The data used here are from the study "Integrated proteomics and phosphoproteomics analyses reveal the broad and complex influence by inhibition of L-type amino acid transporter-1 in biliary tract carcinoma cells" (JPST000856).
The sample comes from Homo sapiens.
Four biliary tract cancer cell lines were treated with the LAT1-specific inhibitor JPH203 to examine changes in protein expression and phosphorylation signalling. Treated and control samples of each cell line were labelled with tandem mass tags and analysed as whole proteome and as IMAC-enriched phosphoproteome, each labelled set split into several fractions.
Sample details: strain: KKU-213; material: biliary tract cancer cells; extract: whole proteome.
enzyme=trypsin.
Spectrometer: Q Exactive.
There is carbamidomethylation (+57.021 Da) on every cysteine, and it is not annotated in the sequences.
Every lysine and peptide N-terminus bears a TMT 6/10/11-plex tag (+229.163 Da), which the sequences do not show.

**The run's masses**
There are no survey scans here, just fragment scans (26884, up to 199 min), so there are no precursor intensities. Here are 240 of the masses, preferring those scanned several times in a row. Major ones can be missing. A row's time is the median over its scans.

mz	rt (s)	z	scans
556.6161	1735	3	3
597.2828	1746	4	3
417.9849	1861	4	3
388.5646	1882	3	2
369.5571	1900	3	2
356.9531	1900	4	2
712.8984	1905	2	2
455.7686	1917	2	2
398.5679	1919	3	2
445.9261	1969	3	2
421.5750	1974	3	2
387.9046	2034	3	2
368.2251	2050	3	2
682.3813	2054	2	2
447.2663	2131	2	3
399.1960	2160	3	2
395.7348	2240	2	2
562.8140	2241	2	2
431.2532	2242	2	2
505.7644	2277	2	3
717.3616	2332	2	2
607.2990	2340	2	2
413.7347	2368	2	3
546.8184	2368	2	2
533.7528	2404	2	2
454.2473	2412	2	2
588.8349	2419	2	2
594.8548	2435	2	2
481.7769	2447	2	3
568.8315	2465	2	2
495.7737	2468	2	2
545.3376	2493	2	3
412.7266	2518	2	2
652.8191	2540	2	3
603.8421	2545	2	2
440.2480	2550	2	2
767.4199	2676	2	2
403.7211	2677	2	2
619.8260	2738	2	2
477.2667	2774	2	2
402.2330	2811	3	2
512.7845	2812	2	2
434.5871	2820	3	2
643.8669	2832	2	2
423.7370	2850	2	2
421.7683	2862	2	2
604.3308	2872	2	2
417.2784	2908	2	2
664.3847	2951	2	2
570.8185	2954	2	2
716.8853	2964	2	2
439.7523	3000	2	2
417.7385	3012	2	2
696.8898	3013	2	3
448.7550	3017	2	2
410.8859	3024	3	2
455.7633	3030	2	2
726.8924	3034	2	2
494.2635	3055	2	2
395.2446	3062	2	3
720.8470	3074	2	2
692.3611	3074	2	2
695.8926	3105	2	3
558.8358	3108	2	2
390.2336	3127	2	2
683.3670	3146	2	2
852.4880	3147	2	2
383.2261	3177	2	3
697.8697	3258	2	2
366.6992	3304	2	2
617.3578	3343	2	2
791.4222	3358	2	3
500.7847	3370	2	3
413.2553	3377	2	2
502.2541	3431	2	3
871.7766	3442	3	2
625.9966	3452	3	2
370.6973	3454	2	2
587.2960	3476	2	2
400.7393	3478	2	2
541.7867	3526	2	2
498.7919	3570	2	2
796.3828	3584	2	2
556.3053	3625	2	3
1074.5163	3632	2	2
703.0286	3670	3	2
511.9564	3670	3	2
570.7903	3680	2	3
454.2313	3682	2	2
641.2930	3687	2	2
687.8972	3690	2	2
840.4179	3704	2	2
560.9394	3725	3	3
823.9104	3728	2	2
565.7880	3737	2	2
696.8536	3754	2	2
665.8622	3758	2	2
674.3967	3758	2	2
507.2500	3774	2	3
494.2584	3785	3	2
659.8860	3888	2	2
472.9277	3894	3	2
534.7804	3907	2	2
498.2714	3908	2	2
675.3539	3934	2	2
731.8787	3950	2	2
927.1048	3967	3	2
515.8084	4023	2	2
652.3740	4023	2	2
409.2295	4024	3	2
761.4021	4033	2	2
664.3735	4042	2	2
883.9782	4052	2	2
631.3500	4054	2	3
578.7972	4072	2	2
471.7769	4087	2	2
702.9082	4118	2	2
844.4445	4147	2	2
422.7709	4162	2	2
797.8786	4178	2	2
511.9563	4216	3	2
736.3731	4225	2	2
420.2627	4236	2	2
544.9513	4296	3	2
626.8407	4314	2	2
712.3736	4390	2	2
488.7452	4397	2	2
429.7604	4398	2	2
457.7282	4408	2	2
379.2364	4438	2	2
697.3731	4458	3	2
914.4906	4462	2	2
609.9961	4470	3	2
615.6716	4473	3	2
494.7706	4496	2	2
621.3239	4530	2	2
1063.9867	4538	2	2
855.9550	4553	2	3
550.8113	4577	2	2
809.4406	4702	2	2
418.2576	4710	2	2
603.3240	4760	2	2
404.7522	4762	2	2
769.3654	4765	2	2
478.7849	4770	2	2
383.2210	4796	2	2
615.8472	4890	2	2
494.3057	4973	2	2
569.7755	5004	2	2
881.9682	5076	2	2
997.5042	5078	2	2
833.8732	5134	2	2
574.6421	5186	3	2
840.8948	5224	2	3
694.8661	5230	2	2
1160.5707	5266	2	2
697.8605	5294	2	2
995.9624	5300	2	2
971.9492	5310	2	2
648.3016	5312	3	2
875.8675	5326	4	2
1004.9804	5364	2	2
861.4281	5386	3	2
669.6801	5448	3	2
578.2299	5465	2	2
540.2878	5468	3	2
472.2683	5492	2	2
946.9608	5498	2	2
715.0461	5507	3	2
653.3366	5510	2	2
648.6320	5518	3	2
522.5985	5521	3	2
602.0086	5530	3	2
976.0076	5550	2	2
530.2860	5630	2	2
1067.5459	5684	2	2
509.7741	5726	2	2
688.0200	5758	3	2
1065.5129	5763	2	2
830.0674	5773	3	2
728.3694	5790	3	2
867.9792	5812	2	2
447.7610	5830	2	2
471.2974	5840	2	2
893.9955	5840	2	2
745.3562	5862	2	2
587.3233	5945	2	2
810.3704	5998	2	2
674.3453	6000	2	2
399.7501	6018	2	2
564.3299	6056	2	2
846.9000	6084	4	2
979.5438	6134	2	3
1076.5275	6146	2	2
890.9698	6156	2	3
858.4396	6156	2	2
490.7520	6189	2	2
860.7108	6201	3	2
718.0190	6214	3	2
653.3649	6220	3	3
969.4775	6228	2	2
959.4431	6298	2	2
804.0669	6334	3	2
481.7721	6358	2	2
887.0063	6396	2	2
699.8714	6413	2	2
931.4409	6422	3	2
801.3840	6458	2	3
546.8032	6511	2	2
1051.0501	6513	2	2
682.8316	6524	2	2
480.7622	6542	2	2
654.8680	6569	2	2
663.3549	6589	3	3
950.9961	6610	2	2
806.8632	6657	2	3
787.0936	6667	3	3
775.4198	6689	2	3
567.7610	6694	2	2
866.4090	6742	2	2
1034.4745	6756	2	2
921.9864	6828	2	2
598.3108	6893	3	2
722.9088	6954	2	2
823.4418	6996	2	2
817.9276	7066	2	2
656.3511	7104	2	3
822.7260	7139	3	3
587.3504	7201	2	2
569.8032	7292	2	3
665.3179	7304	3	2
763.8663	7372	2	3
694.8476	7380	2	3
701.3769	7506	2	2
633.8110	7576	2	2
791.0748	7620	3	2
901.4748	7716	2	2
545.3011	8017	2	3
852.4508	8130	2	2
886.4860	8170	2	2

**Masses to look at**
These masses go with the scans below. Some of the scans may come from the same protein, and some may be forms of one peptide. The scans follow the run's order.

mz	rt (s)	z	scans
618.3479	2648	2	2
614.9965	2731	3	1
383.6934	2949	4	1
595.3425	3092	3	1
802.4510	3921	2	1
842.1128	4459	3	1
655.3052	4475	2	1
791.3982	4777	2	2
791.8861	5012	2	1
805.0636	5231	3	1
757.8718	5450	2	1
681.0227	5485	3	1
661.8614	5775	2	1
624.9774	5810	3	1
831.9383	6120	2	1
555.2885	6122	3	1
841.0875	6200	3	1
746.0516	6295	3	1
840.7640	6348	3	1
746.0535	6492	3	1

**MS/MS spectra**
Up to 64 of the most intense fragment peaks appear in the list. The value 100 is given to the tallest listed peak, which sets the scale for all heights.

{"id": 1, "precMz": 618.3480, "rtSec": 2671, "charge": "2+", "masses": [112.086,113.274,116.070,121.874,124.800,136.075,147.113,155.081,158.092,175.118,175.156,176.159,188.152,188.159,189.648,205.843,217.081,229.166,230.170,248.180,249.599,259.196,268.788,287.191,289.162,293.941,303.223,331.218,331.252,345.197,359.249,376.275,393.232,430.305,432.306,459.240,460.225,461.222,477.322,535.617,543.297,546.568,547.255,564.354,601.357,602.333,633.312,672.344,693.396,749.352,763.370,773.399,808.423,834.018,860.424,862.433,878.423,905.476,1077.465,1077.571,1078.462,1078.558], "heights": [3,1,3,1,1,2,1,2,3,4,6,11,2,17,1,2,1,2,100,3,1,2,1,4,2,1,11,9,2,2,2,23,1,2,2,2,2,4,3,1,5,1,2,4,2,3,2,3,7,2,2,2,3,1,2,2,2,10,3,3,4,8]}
Assignments: y1+ 376.28, y2+ 477.32, y3+ 564.35, y4+ 693.40, y5+ 808.42, y6+ 905.48, b1+ 331.22, b3+ 543.30, b4+ 672.34, b6+ 860.42, y1-NH3+ 359.25, a1+ 303.22, cleaved tag 230.17
Best hit: TPDESTK
Posterior probability: 99%
Other possibilities: -

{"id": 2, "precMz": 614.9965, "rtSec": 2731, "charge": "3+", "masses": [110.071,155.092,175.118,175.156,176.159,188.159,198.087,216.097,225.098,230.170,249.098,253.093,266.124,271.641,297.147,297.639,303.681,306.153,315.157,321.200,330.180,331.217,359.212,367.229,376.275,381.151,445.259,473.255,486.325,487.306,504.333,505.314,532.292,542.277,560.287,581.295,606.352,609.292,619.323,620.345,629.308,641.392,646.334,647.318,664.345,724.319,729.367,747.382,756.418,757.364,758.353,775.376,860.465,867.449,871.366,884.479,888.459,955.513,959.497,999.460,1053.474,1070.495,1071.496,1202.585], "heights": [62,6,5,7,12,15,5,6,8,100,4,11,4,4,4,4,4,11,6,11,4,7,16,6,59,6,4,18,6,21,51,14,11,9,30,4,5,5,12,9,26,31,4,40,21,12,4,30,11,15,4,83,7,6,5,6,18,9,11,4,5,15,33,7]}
Assignments: y1+ 376.28, y2+ 504.33, y3+ 641.39, y3++ 321.20, y4+ 756.42, y5+ 884.48, y6+ 955.51, b1+ 359.21, b2+ 473.26, b3+ 560.29, b4+ 647.32, b5+ 775.38, b6+ 888.46, b7+ 959.50, b9+ 1202.59, y2-H2O+ 486.33, y2-NH3+ 487.31, y5-NH3+ 867.45, b3-H2O+ 542.28, b4-H2O+ 629.31, b5-H2O+ 757.36, b5-NH3+ 758.35, a1+ 331.22, a2+ 445.26, a3+ 532.29, a4+ 619.32, a5+ 747.38, a6+ 860.47, internal-SQ-H2O 198.09, internal-SQ 216.10, internal-DH-CO 225.10, internal-DH 253.09, internal-HQ 266.12, internal-QDH 381.15, imm. H 110.07, cleaved tag 230.17
Best hit: ENSSQIAQDHQK
Posterior probability: 99%
Other possibilities: -

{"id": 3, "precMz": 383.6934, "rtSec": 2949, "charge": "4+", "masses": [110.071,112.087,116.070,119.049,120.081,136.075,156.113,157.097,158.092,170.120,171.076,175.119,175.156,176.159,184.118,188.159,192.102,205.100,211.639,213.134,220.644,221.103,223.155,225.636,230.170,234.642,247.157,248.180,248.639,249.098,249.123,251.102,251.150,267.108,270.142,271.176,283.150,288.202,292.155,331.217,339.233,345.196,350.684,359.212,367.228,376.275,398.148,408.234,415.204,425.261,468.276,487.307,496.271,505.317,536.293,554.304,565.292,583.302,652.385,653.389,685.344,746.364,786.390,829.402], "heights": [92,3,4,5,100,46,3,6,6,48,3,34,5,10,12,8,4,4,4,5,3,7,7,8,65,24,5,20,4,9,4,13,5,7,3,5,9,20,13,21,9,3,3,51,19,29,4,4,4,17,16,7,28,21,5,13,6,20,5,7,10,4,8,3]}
Assignments: y1+ 175.12, y2+ 288.20, y3+ 425.26, y3++ 213.13, y4+ 554.30, y5+ 685.34, y6+ 786.39, b1+ 367.23, b1++ 184.12, b2+ 468.28, b2++ 234.64, b3+ 583.30, b3++ 292.16, b4+ 746.36, y1-NH3+ 158.09, y2-NH3+ 271.18, y3-NH3+ 408.23, y4-H2O+ 536.29, b2-H2O++ 225.64, b3-H2O+ 565.29, b3-H2O++ 283.15, b5-H2O+ 829.40, b5-H2O++ 415.20, a1+ 339.23, internal-HI-CO 223.16, internal-EH-H2O 249.10, internal-HI 251.15, internal-EH 267.11, internal-MEH 398.15, imm. H 110.07, imm. R-NH3 112.09, imm. Y 136.08, cleaved tag 230.17
Best hit: HTN(deam)YTMEHIR
Posterior probability: 99%
Other possibilities: -

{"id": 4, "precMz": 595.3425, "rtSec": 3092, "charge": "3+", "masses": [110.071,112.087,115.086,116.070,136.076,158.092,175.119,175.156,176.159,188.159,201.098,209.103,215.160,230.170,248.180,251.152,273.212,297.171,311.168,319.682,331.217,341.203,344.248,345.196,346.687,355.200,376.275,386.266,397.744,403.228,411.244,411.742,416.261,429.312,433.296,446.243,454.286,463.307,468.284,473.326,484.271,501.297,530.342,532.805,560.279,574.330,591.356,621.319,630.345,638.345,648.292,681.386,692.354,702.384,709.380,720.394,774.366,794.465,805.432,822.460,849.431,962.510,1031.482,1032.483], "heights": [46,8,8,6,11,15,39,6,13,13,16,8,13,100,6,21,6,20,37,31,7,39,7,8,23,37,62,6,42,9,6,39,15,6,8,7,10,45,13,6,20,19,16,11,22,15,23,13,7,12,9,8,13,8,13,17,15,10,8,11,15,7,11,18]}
Assignments: y1+ 376.28, y2+ 463.31, b1+ 386.27, b2+ 501.30, b2++ 251.15, b3++ 319.68, b4++ 355.20, b5++ 411.74, b6++ 468.28, b7++ 532.81, b2-NH3+ 484.27, b3-NH3++ 311.17, b4-NH3++ 346.69, b5-NH3++ 403.23, internal-HA 209.10, imm. H 110.07, imm. R-NH3 112.09, cleaved tag 230.17
Best hit: RDHALLEEQSK
Posterior probability: 99%
Other possibilities: -

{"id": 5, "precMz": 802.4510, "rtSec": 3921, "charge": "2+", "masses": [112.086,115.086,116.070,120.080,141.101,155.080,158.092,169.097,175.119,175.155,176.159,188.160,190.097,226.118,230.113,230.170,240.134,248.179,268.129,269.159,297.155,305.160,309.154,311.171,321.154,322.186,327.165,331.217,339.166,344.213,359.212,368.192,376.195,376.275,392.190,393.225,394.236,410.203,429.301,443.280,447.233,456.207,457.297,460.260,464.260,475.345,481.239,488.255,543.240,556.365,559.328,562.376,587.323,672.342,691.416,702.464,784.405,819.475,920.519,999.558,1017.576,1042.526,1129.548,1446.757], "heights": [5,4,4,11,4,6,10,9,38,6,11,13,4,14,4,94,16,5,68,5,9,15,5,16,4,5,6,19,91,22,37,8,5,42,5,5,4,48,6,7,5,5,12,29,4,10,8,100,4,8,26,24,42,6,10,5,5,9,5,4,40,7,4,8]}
Assignments: y1+ 376.28, y2+ 475.35, y3+ 562.38, y4+ 691.42, y5+ 819.48, y6+ 920.52, y7+ 1017.58, b1+ 359.21, b2+ 488.26, b3+ 587.32, b7+ 1042.53, b8+ 1129.55, y7-H2O+ 999.56, a1+ 331.22, a2+ 460.26, a3+ 559.33, internal-PTQ-H2O 309.15, internal-PTQ 327.17, internal-PTQE 456.21, internal-PTQES 543.24, cleaved tag 230.17
Best hit: EEVPTQESVK
Posterior probability: 99%
Other possibilities: -

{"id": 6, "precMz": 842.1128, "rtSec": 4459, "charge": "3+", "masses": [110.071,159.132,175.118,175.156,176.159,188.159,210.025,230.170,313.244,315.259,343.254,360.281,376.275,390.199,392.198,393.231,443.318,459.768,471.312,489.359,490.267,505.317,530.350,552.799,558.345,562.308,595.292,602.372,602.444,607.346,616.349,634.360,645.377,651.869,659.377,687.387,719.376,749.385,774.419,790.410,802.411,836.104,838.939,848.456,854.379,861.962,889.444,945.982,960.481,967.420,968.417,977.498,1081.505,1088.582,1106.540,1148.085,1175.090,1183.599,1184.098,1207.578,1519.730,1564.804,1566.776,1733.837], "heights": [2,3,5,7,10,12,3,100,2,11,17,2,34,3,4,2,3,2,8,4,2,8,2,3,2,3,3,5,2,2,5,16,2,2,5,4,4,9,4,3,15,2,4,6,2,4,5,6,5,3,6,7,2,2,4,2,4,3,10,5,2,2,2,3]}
Assignments: y1+ 376.28, y2+ 505.32, y3+ 634.36, y4+ 749.39, y5+ 848.46, y6+ 977.50, y7+ 1106.54, y8+ 1207.58, y11++ 861.96, b1+ 343.25, b2+ 471.31, b3+ 558.35, b4+ 687.39, b5+ 802.41, b6+ 889.44, b7+ 960.48, b8++ 659.38, b10++ 774.42, b11++ 838.94, b13++ 945.98, y3-H2O+ 616.35, y8-H2O++ 595.29, a1+ 315.26, a2+ 443.32, a3+ 530.35, p-H2O+++ 836.10, cleaved tag 230.17
Best hit: LQSEDSAKTEEVDEEK
Posterior probability: 99%
Other possibilities: -

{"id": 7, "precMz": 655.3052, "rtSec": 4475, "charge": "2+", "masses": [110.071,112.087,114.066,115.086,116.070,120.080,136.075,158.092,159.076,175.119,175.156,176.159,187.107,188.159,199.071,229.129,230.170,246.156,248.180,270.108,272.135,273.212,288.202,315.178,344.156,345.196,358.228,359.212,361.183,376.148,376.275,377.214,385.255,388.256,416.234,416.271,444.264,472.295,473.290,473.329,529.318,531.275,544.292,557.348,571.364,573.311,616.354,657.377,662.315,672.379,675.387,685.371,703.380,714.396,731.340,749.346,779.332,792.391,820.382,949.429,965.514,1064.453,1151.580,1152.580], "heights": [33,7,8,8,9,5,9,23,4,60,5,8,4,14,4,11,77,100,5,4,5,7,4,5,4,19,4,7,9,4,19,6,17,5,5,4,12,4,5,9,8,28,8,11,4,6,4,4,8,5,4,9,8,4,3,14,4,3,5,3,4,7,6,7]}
Assignments: y1+ 175.12, y2+ 246.16, y3+ 361.18, y7+ 779.33, b2+ 531.28, b3+ 662.32, b4+ 749.35, b5+ 820.38, b6+ 949.43, b7+ 1064.45, y1-NH3+ 158.09, y2-NH3+ 229.13, y3-NH3+ 344.16, b4-H2O+ 731.34, a1+ 388.26, a5+ 792.39, internal-SA 159.08, imm. R-NH3 112.09, cleaved tag 230.17
Best hit: WDMSAEN(deam)AR
Posterior probability: 98%
Other possibilities: -

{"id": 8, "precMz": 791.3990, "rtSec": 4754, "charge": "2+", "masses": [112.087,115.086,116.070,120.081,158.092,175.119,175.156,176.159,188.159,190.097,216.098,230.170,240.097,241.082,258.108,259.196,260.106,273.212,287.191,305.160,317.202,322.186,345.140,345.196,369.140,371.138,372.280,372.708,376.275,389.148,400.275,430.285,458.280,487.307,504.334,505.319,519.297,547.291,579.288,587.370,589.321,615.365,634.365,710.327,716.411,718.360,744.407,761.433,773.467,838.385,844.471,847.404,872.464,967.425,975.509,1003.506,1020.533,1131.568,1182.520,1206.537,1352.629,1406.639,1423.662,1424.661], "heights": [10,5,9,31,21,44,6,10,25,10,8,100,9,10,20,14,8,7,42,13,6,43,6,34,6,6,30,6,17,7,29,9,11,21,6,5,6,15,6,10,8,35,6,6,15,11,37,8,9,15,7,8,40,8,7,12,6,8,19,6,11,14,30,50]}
Assignments: y1+ 175.12, y2+ 322.19, y4+ 579.29, y5+ 710.33, y6+ 838.39, y7+ 967.43, y9+ 1182.52, b1+ 287.19, b2+ 400.28, b3+ 487.31, b4+ 615.37, b5+ 744.41, b6+ 872.46, b7+ 1003.51, b8+ 1131.57, y1-NH3+ 158.09, y2-NH3+ 305.16, a1+ 259.20, a2+ 372.28, a4+ 587.37, a5+ 716.41, a6+ 844.47, a7+ 975.51, internal-SQ 216.10, internal-QE-H2O 240.10, internal-QE 258.11, internal-QM 260.11, internal-SQE 345.14, internal-EQM-H2O 371.14, internal-EQM 389.15, imm. R-NH3 112.09, imm. F 120.08, cleaved tag 230.17
Best hit: GISQEQMQEFR
Posterior probability: 99%
Other possibilities: -

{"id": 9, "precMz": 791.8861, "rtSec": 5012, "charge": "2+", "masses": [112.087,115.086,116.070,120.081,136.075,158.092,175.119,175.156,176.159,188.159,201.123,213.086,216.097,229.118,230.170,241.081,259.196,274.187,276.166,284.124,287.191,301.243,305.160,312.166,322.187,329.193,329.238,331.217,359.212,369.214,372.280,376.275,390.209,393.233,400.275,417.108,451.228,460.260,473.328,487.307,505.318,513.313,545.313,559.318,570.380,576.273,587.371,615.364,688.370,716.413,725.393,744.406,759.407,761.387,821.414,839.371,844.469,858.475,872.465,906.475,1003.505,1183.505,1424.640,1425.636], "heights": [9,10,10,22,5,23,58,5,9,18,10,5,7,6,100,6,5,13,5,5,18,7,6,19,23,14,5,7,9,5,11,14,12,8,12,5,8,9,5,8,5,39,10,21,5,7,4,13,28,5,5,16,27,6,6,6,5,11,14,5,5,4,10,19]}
Relative to scan 8, the neutral mass is about 0.97 Da heavier. The peaks in common include scan 8's b2+, b3+, b4+, b5+, b6+, b7+, y1+ and y2+. Shifted by that mass: that scan's y6+ to 839.37, y9+ to 1183.51.
Assignments: y1+ 175.12, y2+ 322.19, y3+ 451.23, y6+ 839.37, y9+ 1183.51, b1+ 287.19, b2+ 400.28, b3+ 487.31, b4+ 615.36, b5+ 744.41, b6+ 872.47, b7+ 1003.51, y1-NH3+ 158.09, y2-NH3+ 305.16, a1+ 259.20, a2+ 372.28, a4+ 587.37, a5+ 716.41, a6+ 844.47, imm. R-NH3 112.09, imm. F 120.08, cleaved tag 230.17
Best hit: GISQEQMQ(deam)EFR
Posterior probability: 90%
Other possibilities: -

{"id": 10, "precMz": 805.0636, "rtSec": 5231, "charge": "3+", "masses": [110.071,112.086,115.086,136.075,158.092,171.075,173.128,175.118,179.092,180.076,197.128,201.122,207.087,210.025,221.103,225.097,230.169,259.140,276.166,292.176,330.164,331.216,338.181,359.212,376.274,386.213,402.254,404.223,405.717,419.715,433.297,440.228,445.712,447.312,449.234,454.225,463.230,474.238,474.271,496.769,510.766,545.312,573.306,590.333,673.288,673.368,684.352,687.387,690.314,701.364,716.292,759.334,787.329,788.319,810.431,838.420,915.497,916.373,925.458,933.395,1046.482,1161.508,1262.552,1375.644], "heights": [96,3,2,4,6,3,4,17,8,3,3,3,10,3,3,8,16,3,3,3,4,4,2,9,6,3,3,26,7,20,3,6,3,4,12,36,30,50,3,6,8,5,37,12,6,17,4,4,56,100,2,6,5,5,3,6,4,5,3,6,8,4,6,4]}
Assignments: y1+ 175.12, y2+ 276.17, y3+ 404.22, y6+ 690.31, y8+ 933.40, y9+ 1046.48, y10+ 1161.51, y11+ 1262.55, y12+ 1375.64, b1+ 359.21, b2+ 474.24, b3+ 573.31, b4+ 701.36, b5+ 838.42, b5++ 419.72, b6+ 925.46, b6++ 463.23, b10++ 684.35, y1-NH3+ 158.09, y2-NH3+ 259.14, y3-H2O+ 386.21, y6-NH3+ 673.29, y7-H2O+ 787.33, y7-NH3+ 788.32, y8-NH3+ 916.37, b6-H2O++ 454.23, b7-H2O++ 510.77, a1+ 331.22, a3+ 545.31, a4+ 673.37, a5+ 810.43, internal-SI-CO 173.13, internal-SI 201.12, internal-HS-H2O 207.09, internal-HS 225.10, internal-ITD 330.16, internal-HSI 338.18, imm. H 110.07, imm. R-NH3 112.09, cleaved tag 230.17
Best hit: EDVQHSIITDLQN(deam)GNDQTR
Posterior probability: 99%
Other possibilities: -

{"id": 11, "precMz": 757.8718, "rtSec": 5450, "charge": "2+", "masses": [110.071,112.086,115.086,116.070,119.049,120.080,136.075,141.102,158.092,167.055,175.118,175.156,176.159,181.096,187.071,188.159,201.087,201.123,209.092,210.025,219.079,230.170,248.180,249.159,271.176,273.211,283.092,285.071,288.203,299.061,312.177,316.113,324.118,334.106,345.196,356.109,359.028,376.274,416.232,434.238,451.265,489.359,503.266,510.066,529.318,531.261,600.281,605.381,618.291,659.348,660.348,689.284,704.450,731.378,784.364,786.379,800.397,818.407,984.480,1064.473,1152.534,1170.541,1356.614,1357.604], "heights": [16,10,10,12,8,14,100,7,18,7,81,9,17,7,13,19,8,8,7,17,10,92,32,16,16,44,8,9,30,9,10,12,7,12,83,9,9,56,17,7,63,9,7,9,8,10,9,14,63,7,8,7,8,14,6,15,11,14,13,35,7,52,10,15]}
Assignments: y1+ 175.12, y2+ 288.20, y3+ 451.27, y6+ 784.36, y8+ 984.48, y10+ 1170.54, b1+ 345.20, b3+ 531.26, b4+ 618.29, b5+ 731.38, b6+ 818.41, b8+ 1064.47, y1-NH3+ 158.09, y2-NH3+ 271.18, y3-NH3+ 434.24, y10-H2O+ 1152.53, b4-H2O+ 600.28, b6-H2O+ 800.40, a3+ 503.27, internal-GE 187.07, internal-SL 201.12, internal-SM 219.08, internal-SMD 334.11, imm. R-NH3 112.09, imm. Y 136.08, cleaved tag 230.17
Best hit: N(deam)GESLSMDYIR
Posterior probability: 99%
Other possibilities: -

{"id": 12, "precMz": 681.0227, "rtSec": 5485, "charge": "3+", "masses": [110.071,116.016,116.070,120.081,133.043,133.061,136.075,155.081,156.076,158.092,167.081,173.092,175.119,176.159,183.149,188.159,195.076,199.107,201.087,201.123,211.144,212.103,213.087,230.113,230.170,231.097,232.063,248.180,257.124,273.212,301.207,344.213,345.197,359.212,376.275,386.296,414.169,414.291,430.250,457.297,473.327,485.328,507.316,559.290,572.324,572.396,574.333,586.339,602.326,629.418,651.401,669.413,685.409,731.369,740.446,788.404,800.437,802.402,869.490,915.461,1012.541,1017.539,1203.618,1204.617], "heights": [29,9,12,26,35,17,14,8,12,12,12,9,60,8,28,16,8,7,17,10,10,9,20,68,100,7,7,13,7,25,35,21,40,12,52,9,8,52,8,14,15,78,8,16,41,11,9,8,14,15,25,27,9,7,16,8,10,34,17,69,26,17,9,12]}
Assignments: y1+ 175.12, y5+ 602.33, y6+ 731.37, y7+ 802.40, y9+ 1012.54, b1+ 301.21, b2+ 414.29, b3+ 485.33, b5+ 669.41, b6+ 740.45, b7+ 869.49, y1-NH3+ 158.09, b5-H2O+ 651.40, a1+ 273.21, a2+ 386.30, imm. C(cam) 133.04, cleaved tag 230.17
Best hit: ALAPSAECPIAEENLAR
Posterior probability: 99%
Other possibilities: -

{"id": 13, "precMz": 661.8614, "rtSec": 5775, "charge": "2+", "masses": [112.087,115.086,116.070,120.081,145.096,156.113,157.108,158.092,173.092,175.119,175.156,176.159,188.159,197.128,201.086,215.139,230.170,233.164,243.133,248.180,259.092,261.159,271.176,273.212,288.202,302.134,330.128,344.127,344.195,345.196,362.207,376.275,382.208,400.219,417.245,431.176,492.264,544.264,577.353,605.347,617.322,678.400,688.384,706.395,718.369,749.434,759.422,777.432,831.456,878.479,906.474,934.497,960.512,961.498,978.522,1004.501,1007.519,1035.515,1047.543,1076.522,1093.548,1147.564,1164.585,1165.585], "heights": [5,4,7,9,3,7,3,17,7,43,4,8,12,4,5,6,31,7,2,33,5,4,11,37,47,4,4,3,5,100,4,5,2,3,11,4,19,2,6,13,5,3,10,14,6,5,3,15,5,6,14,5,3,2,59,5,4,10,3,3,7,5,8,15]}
Assignments: y1+ 175.12, y2+ 288.20, y3+ 417.25, y5+ 617.32, y6+ 718.37, y7+ 831.46, y8+ 978.52, b1+ 345.20, b2+ 492.26, b3+ 605.35, b4+ 706.40, b5+ 777.43, b6+ 906.47, b7+ 1035.52, y1-H2O+ 157.11, y1-NH3+ 158.09, y2-NH3+ 271.18, y3-NH3+ 400.22, y8-H2O+ 960.51, y8-NH3+ 961.50, b4-H2O+ 688.38, b5-H2O+ 759.42, a3+ 577.35, a4+ 678.40, a5+ 749.43, a6+ 878.48, a7+ 1007.52, internal-TA-CO 145.10, internal-TA 173.09, internal-IT-H2O 197.13, internal-AE 201.09, internal-IT 215.14, internal-FI-CO 233.16, internal-EL 243.13, internal-EE 259.09, internal-FI 261.16, internal-TAE 302.13, internal-AEE 330.13, internal-FIT-H2O 344.20, internal-FIT 362.21, internal-TAEE 431.18, imm. R-NH3 112.09, imm. F 120.08, cleaved tag 230.17
Best hit: N(deam)FITAEELR
Posterior probability: 99%
Other possibilities: -

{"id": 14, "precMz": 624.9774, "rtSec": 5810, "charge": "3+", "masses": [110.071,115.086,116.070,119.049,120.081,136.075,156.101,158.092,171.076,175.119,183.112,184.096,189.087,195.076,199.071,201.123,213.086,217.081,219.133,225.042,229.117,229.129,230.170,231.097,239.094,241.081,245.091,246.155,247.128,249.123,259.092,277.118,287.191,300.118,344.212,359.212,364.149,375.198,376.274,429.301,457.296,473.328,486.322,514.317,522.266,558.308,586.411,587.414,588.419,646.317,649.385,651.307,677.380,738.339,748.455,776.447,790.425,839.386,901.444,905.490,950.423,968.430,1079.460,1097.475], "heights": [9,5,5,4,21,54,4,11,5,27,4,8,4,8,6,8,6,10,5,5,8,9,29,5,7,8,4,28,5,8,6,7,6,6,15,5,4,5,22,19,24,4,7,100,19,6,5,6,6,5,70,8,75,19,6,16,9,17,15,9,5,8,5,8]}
Assignments: y1+ 175.12, y2+ 246.16, y3+ 375.20, y4+ 522.27, y5+ 651.31, y6+ 738.34, y7+ 839.39, y8+ 968.43, y9+ 1097.48, b1+ 287.19, b2+ 344.21, b3+ 457.30, b4+ 514.32, b5+ 677.38, b6+ 776.45, b7+ 905.49, y1-NH3+ 158.09, y2-NH3+ 229.13, y8-H2O+ 950.42, y9-H2O+ 1079.46, a3+ 429.30, a4+ 486.32, a5+ 649.39, a6+ 748.46, internal-TS-H2O 171.08, internal-TS 189.09, internal-SE-H2O 199.07, internal-VE-CO 201.12, internal-ET-H2O 213.09, internal-SE 217.08, internal-VE 229.12, internal-ET 231.10, internal-EE-H2O 241.08, internal-EF-CO 249.12, internal-EE 259.09, internal-EF 277.12, internal-SEF 364.15, imm. F 120.08, imm. Y 136.08, cleaved tag 230.17
Best hit: GGLGYVEETSEFEAR
Posterior probability: 99%
Other possibilities: -

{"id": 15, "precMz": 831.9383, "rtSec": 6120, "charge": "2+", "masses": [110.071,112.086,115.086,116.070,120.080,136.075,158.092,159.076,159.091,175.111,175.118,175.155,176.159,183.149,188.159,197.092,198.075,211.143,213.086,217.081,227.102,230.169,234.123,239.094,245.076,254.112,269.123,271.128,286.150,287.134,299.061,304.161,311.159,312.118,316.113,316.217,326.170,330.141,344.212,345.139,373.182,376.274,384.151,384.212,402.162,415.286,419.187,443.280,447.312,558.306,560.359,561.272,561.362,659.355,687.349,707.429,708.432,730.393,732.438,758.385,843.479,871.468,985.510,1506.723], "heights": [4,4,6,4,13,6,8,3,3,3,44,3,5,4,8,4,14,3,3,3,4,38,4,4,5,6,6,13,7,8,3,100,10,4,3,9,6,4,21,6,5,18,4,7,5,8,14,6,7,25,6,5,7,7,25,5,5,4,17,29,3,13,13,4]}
Assignments: y1+ 175.12, y2+ 304.16, b1+ 344.21, b2+ 443.28, b3+ 558.31, b4+ 687.35, b5+ 758.39, b6+ 871.47, b7+ 985.51, y1-NH3+ 158.09, y2-H2O+ 286.15, y2-NH3+ 287.13, a1+ 316.22, a2+ 415.29, a4+ 659.36, a5+ 730.39, a6+ 843.48, internal-DE-CO 217.08, internal-DE 245.08, internal-DEA 316.11, imm. R-NH3 112.09, imm. F 120.08, cleaved tag 230.17
Best hit: NVDEAINFINER
Posterior probability: 99%
Other possibilities: -

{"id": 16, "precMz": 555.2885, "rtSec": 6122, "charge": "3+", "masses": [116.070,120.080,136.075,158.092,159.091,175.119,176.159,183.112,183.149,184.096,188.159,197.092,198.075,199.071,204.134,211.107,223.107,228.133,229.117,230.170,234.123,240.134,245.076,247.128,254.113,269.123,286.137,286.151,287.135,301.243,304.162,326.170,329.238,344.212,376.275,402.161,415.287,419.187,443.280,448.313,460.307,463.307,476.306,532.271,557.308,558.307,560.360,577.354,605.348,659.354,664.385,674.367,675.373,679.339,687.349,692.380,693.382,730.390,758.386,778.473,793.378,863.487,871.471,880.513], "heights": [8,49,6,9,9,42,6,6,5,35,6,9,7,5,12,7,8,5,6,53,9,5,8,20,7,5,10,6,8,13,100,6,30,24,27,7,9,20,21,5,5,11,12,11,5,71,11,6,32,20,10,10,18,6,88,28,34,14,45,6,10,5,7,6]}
Relative to scan 15, the neutral mass is about 0.98 Da heavier. Recurring here: scan 15's b1+, b2+, b3+, b4+, b5+, b6+, y1+ and y2+.
Assignments: y1+ 175.12, y2+ 304.16, y3+ 419.19, y4+ 532.27, y5+ 679.34, y6+ 793.38, b1+ 344.21, b2+ 443.28, b3+ 558.31, b4+ 687.35, b5+ 758.39, b6+ 871.47, y1-NH3+ 158.09, y2-H2O+ 286.15, y2-NH3+ 287.14, y3-NH3+ 402.16, a2+ 415.29, a4+ 659.35, a5+ 730.39, internal-IN 228.13, internal-IN(deam) 229.12, internal-DE 245.08, imm. F 120.08, cleaved tag 230.17
Best hit: NVDEAINFIN(deam)ER
Posterior probability: 99%
Other possibilities: -

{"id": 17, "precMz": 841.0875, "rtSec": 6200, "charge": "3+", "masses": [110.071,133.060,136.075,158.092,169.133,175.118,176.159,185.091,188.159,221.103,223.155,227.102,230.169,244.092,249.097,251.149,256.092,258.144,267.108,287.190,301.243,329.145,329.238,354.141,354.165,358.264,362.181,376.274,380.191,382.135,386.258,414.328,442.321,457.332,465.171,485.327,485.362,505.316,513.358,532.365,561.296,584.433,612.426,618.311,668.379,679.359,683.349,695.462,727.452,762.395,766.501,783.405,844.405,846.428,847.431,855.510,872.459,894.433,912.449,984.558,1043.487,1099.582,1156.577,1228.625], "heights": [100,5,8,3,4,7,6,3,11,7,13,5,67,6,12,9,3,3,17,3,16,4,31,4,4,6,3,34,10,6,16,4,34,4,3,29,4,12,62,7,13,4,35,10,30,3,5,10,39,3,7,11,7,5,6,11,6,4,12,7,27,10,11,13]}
Assignments: y1+ 376.27, y2+ 505.32, y3+ 668.38, y4+ 783.41, y5+ 912.45, y6+ 1043.49, y7+ 1156.58, b1+ 329.24, b2+ 442.32, b3+ 513.36, b4+ 612.43, b5+ 727.45, b6+ 855.51, b7+ 984.56, b8+ 1099.58, b9+ 1228.63, b10++ 683.35, y1-H2O+ 358.26, y5-H2O+ 894.43, a1+ 301.24, a2+ 414.33, a3+ 485.36, a4+ 584.43, internal-HL-CO 223.16, internal-N(deam)Q 244.09, internal-EH-H2O 249.10, internal-HL 251.15, internal-EH 267.11, internal-EHL-H2O 362.18, internal-EHL 380.19, internal-N(deam)EH 382.14, imm. H 110.07, imm. Y 136.08, cleaved tag 230.17
Best hit: VLAVN(deam)QEN(deam)EHLMEDYEK
Posterior probability: 99%
Other possibilities: -

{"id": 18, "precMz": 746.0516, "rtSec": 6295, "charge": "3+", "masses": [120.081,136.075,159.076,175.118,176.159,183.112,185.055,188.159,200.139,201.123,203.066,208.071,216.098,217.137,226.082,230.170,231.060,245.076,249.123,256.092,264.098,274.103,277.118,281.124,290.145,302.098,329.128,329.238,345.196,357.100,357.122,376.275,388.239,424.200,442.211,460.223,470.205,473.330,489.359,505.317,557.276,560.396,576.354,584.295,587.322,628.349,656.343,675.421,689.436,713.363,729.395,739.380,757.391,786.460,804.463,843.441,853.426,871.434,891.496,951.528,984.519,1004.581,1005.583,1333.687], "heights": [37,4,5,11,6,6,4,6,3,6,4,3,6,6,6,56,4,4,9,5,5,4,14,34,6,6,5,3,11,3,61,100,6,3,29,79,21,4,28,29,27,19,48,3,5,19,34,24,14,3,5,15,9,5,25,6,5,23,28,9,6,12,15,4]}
Assignments: y1+ 376.28, y2+ 505.32, y3+ 576.35, y4+ 675.42, y5+ 804.46, y6+ 951.53, b1+ 345.20, b2+ 460.22, b3+ 557.28, b4+ 656.34, b5+ 757.39, b6+ 871.43, b7+ 984.52, y5-H2O+ 786.46, b2-H2O+ 442.21, b5-H2O+ 739.38, b6-H2O+ 853.43, a4+ 628.35, a5+ 729.40, a6+ 843.44, internal-VT-H2O 183.11, internal-VT 201.12, internal-N(deam)N(deam)-CO 203.07, internal-TN 216.10, internal-N(deam)N(deam) 231.06, internal-FE-CO 249.12, internal-FE 277.12, internal-N(deam)N(deam)A 302.10, imm. F 120.08, cleaved tag 230.17
Best hit: DDPVTNLN(deam)N(deam)AFEVAEK
Posterior probability: 90%
Other possibilities: -

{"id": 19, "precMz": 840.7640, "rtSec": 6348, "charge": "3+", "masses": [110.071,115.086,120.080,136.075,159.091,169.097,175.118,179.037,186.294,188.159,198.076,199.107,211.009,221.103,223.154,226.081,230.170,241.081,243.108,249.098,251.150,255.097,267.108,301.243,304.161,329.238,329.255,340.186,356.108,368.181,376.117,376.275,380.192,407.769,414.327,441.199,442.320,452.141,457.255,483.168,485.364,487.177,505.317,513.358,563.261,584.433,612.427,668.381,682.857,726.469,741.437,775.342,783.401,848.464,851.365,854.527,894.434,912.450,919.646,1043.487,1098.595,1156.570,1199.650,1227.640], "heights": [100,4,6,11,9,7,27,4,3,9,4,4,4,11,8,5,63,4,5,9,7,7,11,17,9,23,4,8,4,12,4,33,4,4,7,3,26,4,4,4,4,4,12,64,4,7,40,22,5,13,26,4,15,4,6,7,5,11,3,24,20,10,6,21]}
Relative to scan 17, this peptide measures about 0.97 Da lighter. Shared peaks include scan 17's b4+, y1+, y2+, y3+, y4+, y5+, y6+ and y7+. Moved by the same mass, divided by the ion's charge: that scan's b5+ to 726.47, b6+ to 854.53, b8+ to 1098.60, b9+ to 1227.64, b10++ to 682.86.
Assignments: y1+ 376.28, y2+ 505.32, y3+ 668.38, y4+ 783.40, y5+ 912.45, y6+ 1043.49, y7+ 1156.57, b1+ 329.24, b2+ 442.32, b3+ 513.36, b4+ 612.43, b5+ 726.47, b6+ 854.53, b8+ 1098.60, b9+ 1227.64, b10++ 682.86, y5-H2O+ 894.43, a1+ 301.24, a2+ 414.33, a3+ 485.36, a4+ 584.43, a9+ 1199.65, internal-HL-CO 223.15, internal-NQ 243.11, internal-EH-H2O 249.10, internal-HL 251.15, internal-EH 267.11, internal-MED 376.12, internal-EHL 380.19, internal-NQEN(deam) 487.18, imm. H 110.07, imm. Y 136.08, cleaved tag 230.17
Best hit: VLAVNQEN(deam)EHLMEDYEK
Posterior probability: 98%
Other possibilities: -

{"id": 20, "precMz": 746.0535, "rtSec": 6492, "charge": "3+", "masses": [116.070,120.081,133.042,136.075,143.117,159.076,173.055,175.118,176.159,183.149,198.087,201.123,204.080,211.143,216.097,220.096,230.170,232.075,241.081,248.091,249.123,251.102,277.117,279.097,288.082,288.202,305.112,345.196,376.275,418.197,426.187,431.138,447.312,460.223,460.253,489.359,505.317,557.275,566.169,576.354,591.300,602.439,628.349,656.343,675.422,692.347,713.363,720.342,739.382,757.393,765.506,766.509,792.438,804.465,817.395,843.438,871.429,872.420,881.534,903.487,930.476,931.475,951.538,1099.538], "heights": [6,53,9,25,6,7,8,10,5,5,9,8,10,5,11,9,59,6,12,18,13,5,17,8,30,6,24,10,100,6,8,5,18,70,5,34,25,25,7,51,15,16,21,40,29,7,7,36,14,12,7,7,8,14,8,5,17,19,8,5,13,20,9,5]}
Assignments: y1+ 376.28, y2+ 505.32, y3+ 576.35, y4+ 675.42, y5+ 804.47, y6+ 951.54, b1+ 345.20, b2+ 460.22, b3+ 557.28, b4+ 656.34, b5+ 757.39, b6+ 871.43, b8+ 1099.54, b5-H2O+ 739.38, a4+ 628.35, a6+ 843.44, internal-TN-H2O 198.09, internal-VT 201.12, internal-TN 216.10, internal-FE-CO 249.12, internal-FE 277.12, imm. F 120.08, cleaved tag 230.17
Best hit: DDPVTNLN(deam)N(deam)AFEVAEK
Posterior probability: 40%
Other possibilities: DDPVTN(deam)LNN(deam)AFEVAEK (30%); DDPVTN(deam)LNNAFEVAEK picked at isotope +1 (20%); DDPVTN(deam)LN(deam)NAFEVAEK (5%)

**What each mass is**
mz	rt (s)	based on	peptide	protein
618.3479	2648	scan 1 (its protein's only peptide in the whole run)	TPDESTK	ANKLE2 (rests on one peptide)
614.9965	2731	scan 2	ENSSQIAQDHQK	BAZ1B
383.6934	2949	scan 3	HTN(deam)YTMEHIR	ACTN4 (or a close relative)
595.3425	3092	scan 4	RDHALLEEQSK	ACTN4
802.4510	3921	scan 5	EEVPTQESVK	VPS13A
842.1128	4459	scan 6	LQSEDSAKTEEVDEEK	BAZ1B
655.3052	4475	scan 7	WDMSAEN(deam)AR	BAZ1B
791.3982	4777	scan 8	GISQEQMQEFR	ACTN4
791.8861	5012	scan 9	GISQEQMQ(deam)EFR	ACTN4
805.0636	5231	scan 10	EDVQHSIITDLQN(deam)GNDQTR	POLD1
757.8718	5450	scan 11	N(deam)GESLSMDYIR	VPS13A
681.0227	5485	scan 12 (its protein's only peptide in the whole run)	ALAPSAECPIAEENLAR	MCM3AP (rests on one peptide)
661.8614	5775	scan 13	N(deam)FITAEELR	ACTN4
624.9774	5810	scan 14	GGLGYVEETSEFEAR	BAZ1B
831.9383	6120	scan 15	NVDEAINFINER	ALDH3A2
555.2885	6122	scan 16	NVDEAINFIN(deam)ER	ALDH3A2
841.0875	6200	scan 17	VLAVN(deam)QEN(deam)EHLMEDYEK	ACTN4
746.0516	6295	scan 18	DDPVTNLN(deam)N(deam)AFEVAEK	ACTN4
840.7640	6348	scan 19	VLAVNQEN(deam)EHLMEDYEK	ACTN4
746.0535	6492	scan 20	DDPVTNLN(deam)N(deam)AFEVAEK (modification uncertain)	ACTN4

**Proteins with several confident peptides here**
- Scans 2, 6, 7 and 14: 4 peptides of Tyrosine-protein kinase BAZ1B (BAZ1B, Q9UIG0). These scans cover residues 164-175, 1069-1083, 1122-1137 and 1178-1186 of its 1483 residues.
- Scans 3, 4, 8, 9, 13, 17, 18, 19 and 20: 6 peptides of Alpha-actinin-4 (ACTN4, O43707). These scans cover residues 218-233, 284-300, 633-643, 724-733, 761-771 and 860-868 of its 911 residues. 1 of the peptides could also come from a close relative.
- Scans 5 and 11: 2 peptides of Intermembrane lipid transfer protein VPS13A (VPS13A, Q96RL7). These scans cover residues 1542-1551 and 1911-1921 of its 3174 residues.